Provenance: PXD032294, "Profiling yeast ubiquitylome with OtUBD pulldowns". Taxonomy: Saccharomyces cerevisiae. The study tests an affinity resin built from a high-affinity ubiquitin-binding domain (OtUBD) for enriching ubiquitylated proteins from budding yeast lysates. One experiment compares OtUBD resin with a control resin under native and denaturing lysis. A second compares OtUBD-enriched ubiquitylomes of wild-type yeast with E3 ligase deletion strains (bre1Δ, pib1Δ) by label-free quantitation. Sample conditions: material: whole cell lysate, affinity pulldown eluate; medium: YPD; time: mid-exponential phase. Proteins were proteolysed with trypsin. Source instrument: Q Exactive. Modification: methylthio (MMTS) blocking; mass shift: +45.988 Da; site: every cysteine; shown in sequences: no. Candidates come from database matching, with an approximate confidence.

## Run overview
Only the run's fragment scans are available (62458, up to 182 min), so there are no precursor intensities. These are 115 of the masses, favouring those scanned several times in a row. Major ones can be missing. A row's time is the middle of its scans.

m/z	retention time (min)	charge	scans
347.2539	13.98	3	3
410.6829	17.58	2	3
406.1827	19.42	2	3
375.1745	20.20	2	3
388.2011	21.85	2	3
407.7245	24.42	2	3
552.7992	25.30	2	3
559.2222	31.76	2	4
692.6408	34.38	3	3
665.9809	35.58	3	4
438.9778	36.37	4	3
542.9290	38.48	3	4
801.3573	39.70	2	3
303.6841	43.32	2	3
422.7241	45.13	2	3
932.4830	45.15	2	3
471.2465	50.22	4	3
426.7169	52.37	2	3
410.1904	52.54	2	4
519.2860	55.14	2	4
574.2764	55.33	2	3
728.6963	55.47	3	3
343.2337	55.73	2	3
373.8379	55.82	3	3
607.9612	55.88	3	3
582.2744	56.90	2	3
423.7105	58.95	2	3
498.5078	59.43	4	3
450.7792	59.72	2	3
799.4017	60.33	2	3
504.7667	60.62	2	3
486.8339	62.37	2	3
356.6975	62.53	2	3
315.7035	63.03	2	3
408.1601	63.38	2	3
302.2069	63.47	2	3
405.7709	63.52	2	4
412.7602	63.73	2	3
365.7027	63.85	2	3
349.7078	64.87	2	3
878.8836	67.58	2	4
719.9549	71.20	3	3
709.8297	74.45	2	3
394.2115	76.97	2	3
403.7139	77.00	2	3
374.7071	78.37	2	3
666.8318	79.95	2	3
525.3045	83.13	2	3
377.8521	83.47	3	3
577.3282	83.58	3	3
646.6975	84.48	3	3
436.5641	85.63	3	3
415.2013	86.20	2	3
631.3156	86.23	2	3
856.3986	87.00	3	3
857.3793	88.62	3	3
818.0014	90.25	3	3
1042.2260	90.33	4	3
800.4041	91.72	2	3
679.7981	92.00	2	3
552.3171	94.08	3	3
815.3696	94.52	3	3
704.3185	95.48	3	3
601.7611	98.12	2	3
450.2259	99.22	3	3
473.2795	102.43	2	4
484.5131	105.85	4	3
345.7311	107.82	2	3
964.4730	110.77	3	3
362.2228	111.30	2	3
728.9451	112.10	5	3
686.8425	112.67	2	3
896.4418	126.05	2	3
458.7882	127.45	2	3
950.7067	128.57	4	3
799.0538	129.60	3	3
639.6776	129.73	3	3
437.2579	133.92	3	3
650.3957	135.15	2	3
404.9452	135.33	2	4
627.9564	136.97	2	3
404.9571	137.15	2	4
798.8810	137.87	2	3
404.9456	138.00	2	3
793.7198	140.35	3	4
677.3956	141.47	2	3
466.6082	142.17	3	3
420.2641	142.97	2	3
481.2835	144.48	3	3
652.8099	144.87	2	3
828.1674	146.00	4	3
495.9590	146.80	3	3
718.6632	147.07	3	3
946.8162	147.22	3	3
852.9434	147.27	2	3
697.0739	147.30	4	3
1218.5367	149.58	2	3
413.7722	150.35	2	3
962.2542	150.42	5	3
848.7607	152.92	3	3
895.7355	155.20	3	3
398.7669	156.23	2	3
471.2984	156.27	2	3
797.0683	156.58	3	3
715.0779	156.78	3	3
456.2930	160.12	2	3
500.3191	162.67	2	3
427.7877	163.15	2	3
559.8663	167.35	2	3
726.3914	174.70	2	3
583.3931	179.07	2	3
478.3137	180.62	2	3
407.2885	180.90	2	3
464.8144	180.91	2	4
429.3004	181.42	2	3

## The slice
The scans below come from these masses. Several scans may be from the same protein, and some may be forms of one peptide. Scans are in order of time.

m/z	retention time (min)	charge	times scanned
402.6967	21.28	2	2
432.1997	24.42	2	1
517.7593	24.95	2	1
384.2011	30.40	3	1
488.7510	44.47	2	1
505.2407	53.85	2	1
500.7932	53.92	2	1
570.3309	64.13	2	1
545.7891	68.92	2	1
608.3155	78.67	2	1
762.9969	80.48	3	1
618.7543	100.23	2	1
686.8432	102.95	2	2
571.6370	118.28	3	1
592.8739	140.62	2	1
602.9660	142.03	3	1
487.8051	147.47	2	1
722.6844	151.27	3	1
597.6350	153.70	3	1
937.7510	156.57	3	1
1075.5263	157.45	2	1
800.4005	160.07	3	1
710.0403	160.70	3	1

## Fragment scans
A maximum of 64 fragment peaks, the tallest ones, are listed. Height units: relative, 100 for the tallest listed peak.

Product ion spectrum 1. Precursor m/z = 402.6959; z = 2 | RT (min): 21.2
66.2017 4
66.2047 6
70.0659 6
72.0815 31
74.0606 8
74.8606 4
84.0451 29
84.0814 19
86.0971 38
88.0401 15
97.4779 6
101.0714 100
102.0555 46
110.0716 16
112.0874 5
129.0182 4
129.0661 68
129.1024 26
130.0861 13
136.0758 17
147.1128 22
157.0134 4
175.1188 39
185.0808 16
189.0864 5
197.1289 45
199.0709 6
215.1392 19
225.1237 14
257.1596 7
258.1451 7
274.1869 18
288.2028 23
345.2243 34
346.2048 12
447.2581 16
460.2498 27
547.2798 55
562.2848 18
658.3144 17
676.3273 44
Interpreted peaks: immonium V 72.0815, immonium E-H2O 84.0451, immonium D 88.0401, a2 101.0714, immonium E 102.0555, immonium R-NH3 112.0874, b2 129.0661, y1 175.1188, y2-NH3 257.1596, y2 274.1869, y3 345.2243, y4 460.2498, y5 547.2798, y6-H2O 658.3144, y6 676.3273
Peptide candidates:
1) GAESDAVR: confident, 99%

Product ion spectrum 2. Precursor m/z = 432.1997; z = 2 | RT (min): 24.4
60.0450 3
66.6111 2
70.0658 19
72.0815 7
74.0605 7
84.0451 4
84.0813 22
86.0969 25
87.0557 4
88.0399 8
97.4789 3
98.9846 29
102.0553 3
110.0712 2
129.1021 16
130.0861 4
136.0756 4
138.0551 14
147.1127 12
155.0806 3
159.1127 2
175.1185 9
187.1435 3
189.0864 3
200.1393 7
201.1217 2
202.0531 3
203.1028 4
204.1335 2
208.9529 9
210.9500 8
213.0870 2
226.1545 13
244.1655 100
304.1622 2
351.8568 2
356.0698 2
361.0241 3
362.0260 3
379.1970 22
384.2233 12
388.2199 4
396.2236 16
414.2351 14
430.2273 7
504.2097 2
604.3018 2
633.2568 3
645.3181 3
Interpreted peaks: immonium P 70.0658, immonium T 74.0605, immonium E-H2O 84.0451, immonium K-NH3 84.0813, immonium N 87.0557, immonium E 102.0553, y1-H2O 129.1021, y1-NH3 130.0861, y1 147.1127, b2-CH4SO 155.0806, y2 204.1335, y4 430.2273, y6 645.3181
Peptide candidates:
1) AM[+15.9949]NTPEGK: fairly confident, 90%

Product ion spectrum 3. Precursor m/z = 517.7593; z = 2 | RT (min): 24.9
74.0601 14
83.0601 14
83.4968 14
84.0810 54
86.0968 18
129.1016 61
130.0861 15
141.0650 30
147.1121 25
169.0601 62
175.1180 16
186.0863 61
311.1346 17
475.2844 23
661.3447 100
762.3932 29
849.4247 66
Interpreted peaks: immonium T 74.0601, immonium K-NH3 84.0810, immonium L/I 86.0968, y1-H2O 129.1016, y1-NH3 130.0861, y1 147.1121, b2-NH3 169.0601, b2 186.0863, y4 475.2844, y6 661.3447, y7 762.3932, y8 849.4247
Peptide candidates:
1) ANSTGESLQK: confident, 99%

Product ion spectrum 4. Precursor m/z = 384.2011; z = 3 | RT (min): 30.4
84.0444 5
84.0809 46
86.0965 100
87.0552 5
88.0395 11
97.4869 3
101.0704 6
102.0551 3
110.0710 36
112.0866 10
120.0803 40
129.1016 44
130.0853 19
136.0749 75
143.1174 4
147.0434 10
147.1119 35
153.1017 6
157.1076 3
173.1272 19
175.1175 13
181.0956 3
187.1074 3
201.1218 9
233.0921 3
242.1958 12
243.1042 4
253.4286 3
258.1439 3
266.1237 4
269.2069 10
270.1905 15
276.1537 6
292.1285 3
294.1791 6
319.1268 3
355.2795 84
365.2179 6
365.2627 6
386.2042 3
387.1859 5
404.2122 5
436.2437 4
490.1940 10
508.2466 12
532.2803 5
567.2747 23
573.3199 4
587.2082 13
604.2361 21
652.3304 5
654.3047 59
Interpreted peaks: none
Peptide candidates: unidentified

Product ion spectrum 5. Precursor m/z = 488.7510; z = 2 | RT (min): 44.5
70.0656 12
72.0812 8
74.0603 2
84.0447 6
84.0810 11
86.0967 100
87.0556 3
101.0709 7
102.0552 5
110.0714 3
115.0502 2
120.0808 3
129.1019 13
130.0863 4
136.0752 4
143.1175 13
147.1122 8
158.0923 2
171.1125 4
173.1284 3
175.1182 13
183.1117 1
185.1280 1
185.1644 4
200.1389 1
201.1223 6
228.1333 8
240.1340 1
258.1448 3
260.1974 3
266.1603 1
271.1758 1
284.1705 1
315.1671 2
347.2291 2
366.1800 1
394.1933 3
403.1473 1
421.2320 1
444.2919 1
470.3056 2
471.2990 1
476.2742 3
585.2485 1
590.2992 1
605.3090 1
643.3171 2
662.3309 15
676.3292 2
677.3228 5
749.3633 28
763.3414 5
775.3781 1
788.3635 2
Interpreted peaks: immonium E-H2O 84.0447, immonium K-NH3 84.0810, immonium L/I 86.0967, a2 87.0556, immonium E 102.0552, b2 115.0502, y1-H2O 129.1019, y1-NH3 130.0863, internal-GL-CO 143.1175, y1 147.1122, internal-GL 171.1125, internal-LS-CO 173.1284, internal-LS-H2O 183.1117, a3 200.1389, internal-LS 201.1223, b3 228.1333, internal-GLS-H2O 240.1340, internal-GLS 258.1448, y2 260.1974, b4 315.1671, y3 347.2291, y7-H2O²⁺ 366.1800, internal-SGEE 403.1473, y4 476.2742, y5 605.3090, y6 662.3309, y7 749.3633
Peptide candidates:
1) GGLSGEESIK: confident, 99%

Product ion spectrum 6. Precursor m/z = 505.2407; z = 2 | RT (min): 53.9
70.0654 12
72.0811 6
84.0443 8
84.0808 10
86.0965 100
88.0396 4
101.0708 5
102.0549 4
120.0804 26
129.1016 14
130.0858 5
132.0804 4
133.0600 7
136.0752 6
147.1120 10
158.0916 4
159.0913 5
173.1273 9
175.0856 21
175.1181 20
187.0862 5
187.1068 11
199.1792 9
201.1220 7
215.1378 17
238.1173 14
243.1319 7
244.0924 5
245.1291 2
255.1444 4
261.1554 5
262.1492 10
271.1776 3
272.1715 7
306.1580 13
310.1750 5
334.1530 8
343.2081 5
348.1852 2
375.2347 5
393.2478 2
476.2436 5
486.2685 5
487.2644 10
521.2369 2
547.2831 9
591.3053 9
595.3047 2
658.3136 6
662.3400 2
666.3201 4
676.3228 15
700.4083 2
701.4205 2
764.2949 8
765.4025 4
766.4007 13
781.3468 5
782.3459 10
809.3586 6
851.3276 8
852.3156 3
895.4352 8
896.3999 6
Interpreted peaks: immonium E-H2O 84.0443, immonium K-NH3 84.0808, immonium E 102.0549, immonium F 120.0804, y1-H2O 129.1016, y1-NH3 130.0858, y1 147.1120, immonium W 159.0913, y2 261.1554, a2 306.1580, b2 334.1530, y3 348.1852, y5 476.2436, y6 547.2831, y7-H2O 658.3136, y7 676.3228
Peptide candidates:
1) FWEAGASNK: confident, 99%

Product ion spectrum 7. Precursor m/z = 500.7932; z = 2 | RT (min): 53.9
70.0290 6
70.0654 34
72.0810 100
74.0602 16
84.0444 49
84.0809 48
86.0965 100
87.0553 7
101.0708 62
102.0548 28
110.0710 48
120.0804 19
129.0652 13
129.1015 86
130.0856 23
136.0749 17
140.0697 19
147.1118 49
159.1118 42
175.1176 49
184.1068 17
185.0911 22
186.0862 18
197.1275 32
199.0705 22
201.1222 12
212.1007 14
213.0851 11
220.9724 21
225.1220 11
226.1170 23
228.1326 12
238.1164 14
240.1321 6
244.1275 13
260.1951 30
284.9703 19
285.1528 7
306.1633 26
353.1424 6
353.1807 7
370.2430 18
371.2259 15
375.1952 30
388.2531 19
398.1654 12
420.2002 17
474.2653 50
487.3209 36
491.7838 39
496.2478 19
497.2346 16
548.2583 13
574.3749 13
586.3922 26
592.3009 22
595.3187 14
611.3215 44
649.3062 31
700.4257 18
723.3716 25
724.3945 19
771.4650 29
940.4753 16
Interpreted peaks: immonium V 72.0810, immonium T 74.0602, immonium Q-NH3 84.0444, immonium K-NH3 84.0809, immonium L/I 86.0965, immonium N 87.0553, a1 101.0708, y1-H2O 129.1015, y1-NH3 130.0856, y1 147.1118, b2-H2O 212.1007, b2-NH3 213.0851, y2 260.1951, internal-ANV 285.1528, y3-H2O 370.2430, y3-NH3 371.2259, y3 388.2531, b4-NH3 398.1654, y4 487.3209, precursor-H2O²⁺ 491.7838, b5-H2O 496.2478, b5-NH3 497.2346, y5 586.3922, b6-H2O 595.3187, y6 700.4257, b7-H2O 723.3716, y7 771.4650
Peptide candidates:
1) QTANVVQLK: confident, 99%

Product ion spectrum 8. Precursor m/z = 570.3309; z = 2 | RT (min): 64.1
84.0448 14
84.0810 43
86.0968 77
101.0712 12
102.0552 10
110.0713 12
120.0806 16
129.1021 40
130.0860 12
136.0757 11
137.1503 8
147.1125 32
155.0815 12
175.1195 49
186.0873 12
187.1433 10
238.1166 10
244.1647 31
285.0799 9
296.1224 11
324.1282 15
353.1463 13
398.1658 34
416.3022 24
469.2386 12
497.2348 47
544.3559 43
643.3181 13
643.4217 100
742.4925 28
Interpreted peaks: a1 84.0448, immonium K-NH3 84.0810, immonium L/I 86.0968, immonium Q 101.0712, y1 175.1195, internal-AN 186.0873, b4 398.1658, y3 416.3022, a5 469.2386, b5 497.2348, y4 544.3559, y5 643.4217, y6 742.4925
Peptide candidates:
1) [-17.0265]-QTANVVQLKR: confident, 99%

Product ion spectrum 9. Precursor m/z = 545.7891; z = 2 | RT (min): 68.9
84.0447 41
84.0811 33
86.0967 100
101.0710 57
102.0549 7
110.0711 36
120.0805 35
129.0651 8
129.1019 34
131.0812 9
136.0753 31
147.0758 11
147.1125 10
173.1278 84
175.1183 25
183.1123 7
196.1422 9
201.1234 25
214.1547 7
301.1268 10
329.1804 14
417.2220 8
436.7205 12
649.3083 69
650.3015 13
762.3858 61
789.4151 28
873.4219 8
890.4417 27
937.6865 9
Interpreted peaks: immonium Q-NH3 84.0447, immonium L/I 86.0967, immonium Q 101.0710, a2 173.1278, y1 175.1183, b2-H2O 183.1123, b2 201.1234, b3 329.1804, y3 417.2220, y7-H2O²⁺ 436.7205, y5 649.3083, y6 762.3858, y7-NH3 873.4219, y7 890.4417
Peptide candidates:
1) SLQITMNQR: confident, 99%

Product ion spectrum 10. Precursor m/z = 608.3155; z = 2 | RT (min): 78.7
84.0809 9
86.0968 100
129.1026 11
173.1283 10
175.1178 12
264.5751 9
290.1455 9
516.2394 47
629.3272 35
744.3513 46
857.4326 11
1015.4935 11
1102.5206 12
Interpreted peaks: immonium L/I 86.0968, a2 173.1283, y1 175.1178, y2 290.1455, y4 516.2394, y5 629.3272, y6 744.3513, y7 857.4326, y9 1015.4935, y10 1102.5206
Peptide candidates:
1) ISGTIDIPEDR: confident, 99%

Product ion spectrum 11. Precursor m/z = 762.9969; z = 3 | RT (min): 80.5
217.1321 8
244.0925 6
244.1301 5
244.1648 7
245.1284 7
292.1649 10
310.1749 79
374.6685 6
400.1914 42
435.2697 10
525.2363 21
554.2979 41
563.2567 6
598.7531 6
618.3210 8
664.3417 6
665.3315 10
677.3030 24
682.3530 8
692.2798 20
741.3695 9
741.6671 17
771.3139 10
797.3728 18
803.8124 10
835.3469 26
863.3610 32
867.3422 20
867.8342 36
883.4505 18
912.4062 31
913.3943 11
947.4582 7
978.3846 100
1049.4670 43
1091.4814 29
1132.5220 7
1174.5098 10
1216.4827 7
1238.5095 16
Interpreted peaks: internal-PF-CO 217.1321, internal-DQ 244.0925, internal-PF 245.1284, y2-H2O 292.1649, y2 310.1749, b7²⁺ 374.6685, b4 400.1914, y8²⁺ 525.2363, y4 554.2979, b5 563.2567, y9²⁺ 598.7531, y5-NH3 665.3315, b6 677.3030, y5 682.3530, y6 797.3728, b8 863.3610, b15²⁺ 867.3422, y7 912.4062, b9 978.3846, y8 1049.4670, b10 1091.4814, b11-CH4SO 1174.5098, b11 1238.5095
Peptide candidates:
1) RGADYNADDLM[+15.9949]HDDQPFYK: confident, 99%

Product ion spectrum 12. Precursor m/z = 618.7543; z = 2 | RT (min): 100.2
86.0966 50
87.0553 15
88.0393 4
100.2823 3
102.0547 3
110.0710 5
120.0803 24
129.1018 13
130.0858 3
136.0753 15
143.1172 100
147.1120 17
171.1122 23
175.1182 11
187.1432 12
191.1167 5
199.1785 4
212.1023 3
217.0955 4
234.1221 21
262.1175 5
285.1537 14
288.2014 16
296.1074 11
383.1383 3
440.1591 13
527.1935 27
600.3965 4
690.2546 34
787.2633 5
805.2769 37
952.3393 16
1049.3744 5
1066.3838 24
Interpreted peaks: immonium L/I 86.0966, immonium N 87.0553, immonium D 88.0393, immonium F 120.0803, y1-H2O 129.1018, y1-NH3 130.0858, immonium Y 136.0753, a2 143.1172, y1 147.1120, b2 171.1122, internal-NF-CO 234.1221, internal-NF 262.1175, b3 285.1537, y2 296.1074, y3 383.1383, y4 440.1591, y5 527.1935, y6 690.2546, y7-H2O 787.2633, y7 805.2769, y8 952.3393, y9-NH3 1049.3744, y9 1066.3838
Peptide candidates:
1) GINFDYSGSCK: confident, 99%

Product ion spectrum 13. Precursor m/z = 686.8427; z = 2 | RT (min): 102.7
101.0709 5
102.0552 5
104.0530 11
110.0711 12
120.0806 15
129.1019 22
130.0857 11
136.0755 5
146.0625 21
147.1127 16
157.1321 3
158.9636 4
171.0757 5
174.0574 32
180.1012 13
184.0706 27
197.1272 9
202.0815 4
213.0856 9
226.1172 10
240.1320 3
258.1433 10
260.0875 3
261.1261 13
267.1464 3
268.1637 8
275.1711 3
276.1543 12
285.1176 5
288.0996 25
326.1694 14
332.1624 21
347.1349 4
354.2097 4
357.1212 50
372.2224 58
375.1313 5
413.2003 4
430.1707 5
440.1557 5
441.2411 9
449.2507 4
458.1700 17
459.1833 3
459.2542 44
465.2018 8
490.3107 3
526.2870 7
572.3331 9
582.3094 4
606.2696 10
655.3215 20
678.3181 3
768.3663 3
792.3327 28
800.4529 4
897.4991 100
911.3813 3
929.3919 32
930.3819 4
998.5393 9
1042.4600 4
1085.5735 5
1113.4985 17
Interpreted peaks: immonium Q 101.0709, immonium M 104.0530, y1-H2O 129.1019, y1-NH3 130.0857, a1 146.0625, y1 147.1127, b1 174.0574, internal-NS-H2O 184.0706, internal-NS 202.0815, internal-PD 213.0856, internal-PQ 226.1172, y2-NH3 258.1433, y2 275.1711, b2 288.0996, internal-PDL 326.1694, a3 347.1349, y3-H2O 354.2097, b3-H2O 357.1212, y3 372.2224, b3 375.1313, y4-H2O 441.2411, y8²⁺ 449.2507, b4-H2O 458.1700, y4 459.2542, internal-PDLIS 526.2870, y5 572.3331, precursor-NH3²⁺ 678.3181, y7 800.4529, y8 897.4991, y9 998.5393, y10 1085.5735
Peptide candidates:
1) [+42.0106]-MNSTPDLISPQK: confident, 99%

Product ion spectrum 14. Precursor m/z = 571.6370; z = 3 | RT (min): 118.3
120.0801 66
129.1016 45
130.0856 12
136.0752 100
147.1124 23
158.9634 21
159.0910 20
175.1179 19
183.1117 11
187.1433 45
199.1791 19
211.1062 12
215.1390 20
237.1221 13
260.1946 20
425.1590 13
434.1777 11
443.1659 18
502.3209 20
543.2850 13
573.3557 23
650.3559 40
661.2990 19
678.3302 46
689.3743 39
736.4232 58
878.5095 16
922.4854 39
Interpreted peaks: y1-H2O 129.1016, y1-NH3 130.0856, immonium Y 136.0752, y1 147.1124, y2 260.1946, b4-NH3 434.1777, y4 502.3209, y5 573.3557, b6-NH3 661.2990, b6 678.3302, y6 736.4232, y8 922.4854
Peptide candidates:
1) QAHNLNLGEYALELK: confident, 99%

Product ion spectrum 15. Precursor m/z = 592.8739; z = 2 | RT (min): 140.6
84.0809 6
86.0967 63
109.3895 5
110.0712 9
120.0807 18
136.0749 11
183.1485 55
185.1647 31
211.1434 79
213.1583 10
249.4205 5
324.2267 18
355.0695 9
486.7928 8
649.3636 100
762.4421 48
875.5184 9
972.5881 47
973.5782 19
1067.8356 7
Interpreted peaks: immonium L/I 86.0967, immonium Y 136.0749, internal-PI-CO 183.1485, a2 185.1647, internal-PI 211.1434, b2 213.1583, internal-PIL 324.2267, y8²⁺ 486.7928, y5 649.3636, y6 762.4421, y7 875.5184, y8 972.5881
Peptide candidates:
1) IVPILPYITR: fairly confident, 90%

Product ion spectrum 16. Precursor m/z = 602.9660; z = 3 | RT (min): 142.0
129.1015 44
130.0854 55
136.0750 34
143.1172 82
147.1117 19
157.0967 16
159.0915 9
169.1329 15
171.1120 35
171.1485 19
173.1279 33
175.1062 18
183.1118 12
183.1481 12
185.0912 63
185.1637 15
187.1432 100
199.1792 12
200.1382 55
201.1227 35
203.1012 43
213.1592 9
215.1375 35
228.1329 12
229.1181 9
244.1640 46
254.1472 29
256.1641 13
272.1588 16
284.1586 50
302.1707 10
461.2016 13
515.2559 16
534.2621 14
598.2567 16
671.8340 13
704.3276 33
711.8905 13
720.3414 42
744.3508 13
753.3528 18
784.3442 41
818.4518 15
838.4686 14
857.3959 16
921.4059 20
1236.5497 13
Interpreted peaks: immonium W 159.0915, a2 175.1062, b2-H2O 185.0912, b2 203.1012, internal-VVG 256.1641, b3-H2O 284.1586, b3 302.1707, y6²⁺ 461.2016, y4-CH4SO 534.2621, y4 598.2567, y5-CH4SO 720.3414, y12-H2O²⁺ 744.3508, y12²⁺ 753.3528, y5 784.3442, y6-CH4SO 857.3959, y6 921.4059, y9 1236.5497
Peptide candidates:
1) TTVVGLSDLHWFM[+15.9949]ER: fairly confident, 90%

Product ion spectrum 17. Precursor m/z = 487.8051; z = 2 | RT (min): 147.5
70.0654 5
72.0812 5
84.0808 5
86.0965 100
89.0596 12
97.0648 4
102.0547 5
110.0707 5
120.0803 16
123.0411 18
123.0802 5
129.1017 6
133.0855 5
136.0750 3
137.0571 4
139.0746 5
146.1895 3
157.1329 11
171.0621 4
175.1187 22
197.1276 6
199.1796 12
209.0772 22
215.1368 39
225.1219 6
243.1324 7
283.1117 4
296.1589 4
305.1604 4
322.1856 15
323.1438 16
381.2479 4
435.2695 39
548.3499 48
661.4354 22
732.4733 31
Interpreted peaks: immonium L/I 86.0965, a1 102.0547, immonium F 120.0803, y1 175.1187, a2 215.1368, b2-H2O 225.1219, b2 243.1324, b3-H2O 296.1589, y2-NH3 305.1604, y2 322.1856, y3 435.2695, y4 548.3499, y5 661.4354, y6 732.4733
Peptide candidates:
1) ELALIIFR: confident, 99%

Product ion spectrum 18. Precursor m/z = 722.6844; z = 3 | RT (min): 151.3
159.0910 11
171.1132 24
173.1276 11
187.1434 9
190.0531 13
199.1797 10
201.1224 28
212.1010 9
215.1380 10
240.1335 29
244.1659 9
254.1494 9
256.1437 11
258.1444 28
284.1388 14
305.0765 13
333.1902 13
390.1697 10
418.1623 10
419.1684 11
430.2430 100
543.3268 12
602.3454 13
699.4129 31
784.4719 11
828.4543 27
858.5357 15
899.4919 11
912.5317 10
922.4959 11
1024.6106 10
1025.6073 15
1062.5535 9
Interpreted peaks: immonium W 159.0910, b2 171.1132, internal-LS-CO 173.1276, internal-LS 201.1224, b3-H2O 240.1335, internal-PW-CO 256.1437, b3 258.1444, internal-PW 284.1388, y2 333.1902, y3 430.2430, y4 543.3268, y6 699.4129, y7 828.4543, y8 899.4919, y9 1062.5535
Peptide candidates:
1) GLSLEEVNDM[+15.9949]YAEGVLPWK: confident, 99%

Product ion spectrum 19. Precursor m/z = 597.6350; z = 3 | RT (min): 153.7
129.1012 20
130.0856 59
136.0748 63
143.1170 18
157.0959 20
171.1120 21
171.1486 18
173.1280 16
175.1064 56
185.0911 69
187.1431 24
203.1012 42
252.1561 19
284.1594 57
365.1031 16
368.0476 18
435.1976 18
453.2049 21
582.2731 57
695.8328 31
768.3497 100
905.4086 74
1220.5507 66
Relative to scan 16, this peptide measures about 15.99 Da lighter. Recurring here: that scan's b2. Moved by the same mass, divided by the ion's charge: scan 16's y4 to 582.2731, y5 to 768.3497, y6 to 905.4086, y6²⁺ to 453.2049, y9 to 1220.5507.
Interpreted peaks: internal-VG-CO 129.1012, internal-GL-CO 143.1170, internal-VG 157.0959, internal-GL 171.1120, a2 175.1064, b2-H2O 185.0911, b2 203.1012, b3-H2O 284.1594, y3 435.1976, y6²⁺ 453.2049, y4 582.2731, y11²⁺ 695.8328, y5 768.3497, y6 905.4086, y9 1220.5507
Peptide candidates:
1) TTVVGLSDLHWFMER: confident, 99%

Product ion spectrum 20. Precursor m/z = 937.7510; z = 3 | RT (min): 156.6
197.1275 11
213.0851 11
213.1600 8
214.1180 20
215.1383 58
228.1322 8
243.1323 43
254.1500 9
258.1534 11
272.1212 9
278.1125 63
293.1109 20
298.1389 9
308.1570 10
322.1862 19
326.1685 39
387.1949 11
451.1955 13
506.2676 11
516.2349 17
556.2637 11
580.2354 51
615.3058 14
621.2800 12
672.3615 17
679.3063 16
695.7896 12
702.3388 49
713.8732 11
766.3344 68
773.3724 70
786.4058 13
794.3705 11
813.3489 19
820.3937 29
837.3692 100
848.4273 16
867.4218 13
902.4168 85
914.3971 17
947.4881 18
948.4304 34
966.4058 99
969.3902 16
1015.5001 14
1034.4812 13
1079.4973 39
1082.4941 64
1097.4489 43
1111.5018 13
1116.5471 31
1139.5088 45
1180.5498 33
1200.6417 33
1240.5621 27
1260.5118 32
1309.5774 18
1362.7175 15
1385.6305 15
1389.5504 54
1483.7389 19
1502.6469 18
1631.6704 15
Interpreted peaks: y2-CH4SO 258.1534, y3-CH4SO 387.1949, y3 451.1955, y4-CH4SO 516.2349, y4 580.2354, y5-CH4SO 615.3058, y5 679.3063, y6-CH4SO 702.3388, y6 766.3344, y7-CH4SO 773.3724, internal-PYIQYE 794.3705, y7 837.3692, y8-CH4SO 902.4168, b15-H2O²⁺ 914.3971, y8 966.4058, b8 969.3902, y9-CH4SO 1015.5001, y9 1079.4973, b9 1097.4489, y10-CH4SO 1116.5471, y10 1180.5498, b10 1260.5118, y11 1309.5774, b11 1389.5504, b12 1502.6469, b13 1631.6704
Peptide candidates:
1) CPPDHPYIQYELETIEASVEEM[+15.9949]R: confident, 99%

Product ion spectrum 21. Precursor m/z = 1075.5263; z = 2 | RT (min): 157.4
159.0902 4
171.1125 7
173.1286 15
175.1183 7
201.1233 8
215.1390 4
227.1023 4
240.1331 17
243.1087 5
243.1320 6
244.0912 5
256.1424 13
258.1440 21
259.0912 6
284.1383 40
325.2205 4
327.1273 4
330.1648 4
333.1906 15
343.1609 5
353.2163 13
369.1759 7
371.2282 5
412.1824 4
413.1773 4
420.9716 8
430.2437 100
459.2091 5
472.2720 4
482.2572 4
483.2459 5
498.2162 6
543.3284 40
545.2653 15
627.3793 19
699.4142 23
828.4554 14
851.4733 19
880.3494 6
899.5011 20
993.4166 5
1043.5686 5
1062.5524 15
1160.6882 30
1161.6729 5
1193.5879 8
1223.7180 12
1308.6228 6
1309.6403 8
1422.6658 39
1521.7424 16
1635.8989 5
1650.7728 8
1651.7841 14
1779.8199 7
Relative to scan 18, the neutral mass is about 15.99 Da lighter. The peaks in common include scan 18's b3, y2, y3, y4, y6, y7, y8 and y9.
Interpreted peaks: immonium W 159.0902, b2 171.1125, internal-LS-CO 173.1286, internal-LS 201.1233, internal-LE-CO 215.1390, b3-H2O 240.1331, internal-LE 243.1320, internal-PW-CO 256.1424, b3 258.1440, internal-EE 259.0912, internal-PW 284.1383, internal-SLE 330.1648, y2 333.1906, internal-EVN 343.1609, b4-H2O 353.2163, b4 371.2282, y3 430.2437, internal-SLEE 459.2091, b5-H2O 482.2572, y4 543.3284, y6 699.4142, y7 828.4554, y8 899.5011, y9 1062.5524, y10 1193.5879, y11 1308.6228, y12 1422.6658, y13 1521.7424, y14 1650.7728, y14+i 1651.7841, y15 1779.8199
Peptide candidates:
1) GLSLEEVNDMYAEGVLPWK: confident, 99%

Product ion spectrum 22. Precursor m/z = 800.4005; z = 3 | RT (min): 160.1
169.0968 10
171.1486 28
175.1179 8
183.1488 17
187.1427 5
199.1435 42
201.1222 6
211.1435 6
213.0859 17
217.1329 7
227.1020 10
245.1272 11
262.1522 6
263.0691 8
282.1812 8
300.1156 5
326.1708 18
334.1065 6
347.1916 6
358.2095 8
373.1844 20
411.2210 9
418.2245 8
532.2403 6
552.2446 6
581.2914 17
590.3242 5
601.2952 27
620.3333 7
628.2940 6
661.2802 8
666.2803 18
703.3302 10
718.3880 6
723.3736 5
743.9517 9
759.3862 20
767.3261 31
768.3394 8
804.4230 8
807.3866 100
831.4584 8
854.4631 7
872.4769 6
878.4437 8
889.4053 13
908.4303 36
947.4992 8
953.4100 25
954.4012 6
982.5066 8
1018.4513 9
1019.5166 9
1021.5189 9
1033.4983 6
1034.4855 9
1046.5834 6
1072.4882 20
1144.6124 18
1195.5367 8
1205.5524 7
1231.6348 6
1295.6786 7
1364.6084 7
Interpreted peaks: a2 171.1486, b2 199.1435, internal-ADM[+15.9949] 334.1065, y3 347.1916, internal-PFQ 373.1844, y4 418.2245, internal-PEYAA 532.2403, y5 581.2914, b5 590.3242, internal-PFQLD 601.2952, internal-PEYAAE 661.2802, b6 718.3880, y7 807.3866, y8 908.4303, y9 1021.5189, b11 1231.6348
Peptide candidates:
1) VVFPFQLDVADM[+15.9949]LTPEYAAEK: confident, 99%

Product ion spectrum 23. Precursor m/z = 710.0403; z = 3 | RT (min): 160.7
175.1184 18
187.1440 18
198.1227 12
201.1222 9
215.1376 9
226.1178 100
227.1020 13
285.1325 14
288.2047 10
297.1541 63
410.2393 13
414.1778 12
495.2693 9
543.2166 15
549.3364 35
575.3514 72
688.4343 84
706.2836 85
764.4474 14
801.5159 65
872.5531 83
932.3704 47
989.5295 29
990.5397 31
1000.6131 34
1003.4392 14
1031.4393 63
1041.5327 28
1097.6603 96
Interpreted peaks: y1 175.1184, internal-PQ-CO 198.1227, internal-LS 201.1222, internal-PQ 226.1178, internal-PE 227.1020, b2 285.1325, y2 288.2047, internal-PQA 297.1541, internal-PQAI 410.2393, b3 414.1778, b4 543.2166, y10²⁺ 549.3364, y5 575.3514, y6 688.4343, b5 706.2836, y7 801.5159, y8 872.5531, b7 932.3704, y9 1000.6131, b8 1031.4393, y10 1097.6603
Peptide candidates:
1) FHEEYPEVPQAILSSLLR: confident, 99%

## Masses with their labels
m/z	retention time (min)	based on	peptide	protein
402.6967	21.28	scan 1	GAESDAVR	MSN5
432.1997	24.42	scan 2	AM[+15.9949]NTPEGK	HXT1
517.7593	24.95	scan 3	ANSTGESLQK	GCD1
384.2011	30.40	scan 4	unknown	-
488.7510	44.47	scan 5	GGLSGEESIK	UBP6
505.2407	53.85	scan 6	FWEAGASNK	MSN5
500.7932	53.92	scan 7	QTANVVQLK	PIS1
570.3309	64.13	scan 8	[-17.0265]-QTANVVQLKR	PIS1
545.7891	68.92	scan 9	SLQITMNQR	ATG19
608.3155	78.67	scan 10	ISGTIDIPEDR	ATG19
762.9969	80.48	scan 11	RGADYNADDLM[+15.9949]HDDQPFYK	HXT1
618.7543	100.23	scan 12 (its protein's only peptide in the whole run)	GINFDYSGSCK	YNR061C (rests on one peptide)
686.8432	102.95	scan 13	[+42.0106]-MNSTPDLISPQK	HXT1 (or a close relative)
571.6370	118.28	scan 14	QAHNLNLGEYALELK	TRS130
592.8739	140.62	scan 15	IVPILPYITR	MSN5
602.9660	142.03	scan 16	TTVVGLSDLHWFM[+15.9949]ER	MSN5
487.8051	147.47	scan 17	ELALIIFR	MSN5
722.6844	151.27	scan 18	GLSLEEVNDM[+15.9949]YAEGVLPWK	HXT1
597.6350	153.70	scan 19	TTVVGLSDLHWFMER	MSN5
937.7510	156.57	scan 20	CPPDHPYIQYELETIEASVEEM[+15.9949]R	HXT1
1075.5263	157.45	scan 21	GLSLEEVNDMYAEGVLPWK	HXT1
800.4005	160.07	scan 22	VVFPFQLDVADM[+15.9949]LTPEYAAEK	UBP6
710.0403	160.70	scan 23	FHEEYPEVPQAILSSLLR	GAD1

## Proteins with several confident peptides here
- Scans 1, 6, 15, 16, 17 and 19: 5 peptides of Protein MSN5 (MSN5, P52918). These scans cover residues 158-165, 603-610, 692-706, 784-793 and 826-834 of its 1224 residues.
- Scans 2, 11, 13, 18, 20 and 21: 5 peptides of Low-affinity glucose transporter HXT1 (HXT1, P32465). These scans cover residues 1-12, 28-35, 282-304, 518-536 and 546-564 of its 570 residues. 1 of the peptides could also come from a close relative.
- Scans 5 and 22: 2 peptides of Ubiquitin carboxyl-terminal hydrolase 6 (UBP6, P43593). These scans cover residues 51-60 and 333-353 of its 499 residues.
- Scans 7 and 8: 2 peptides of CDP-diacylglycerol--inositol 3-phosphatidyltransferase (PIS1, P06197). These scans cover residues 191-200 of its 220 residues.
- Scans 9 and 10: 2 peptides of Autophagy-related protein 19 (ATG19, P35193). These scans cover residues 192-202 and 261-269 of its 415 residues.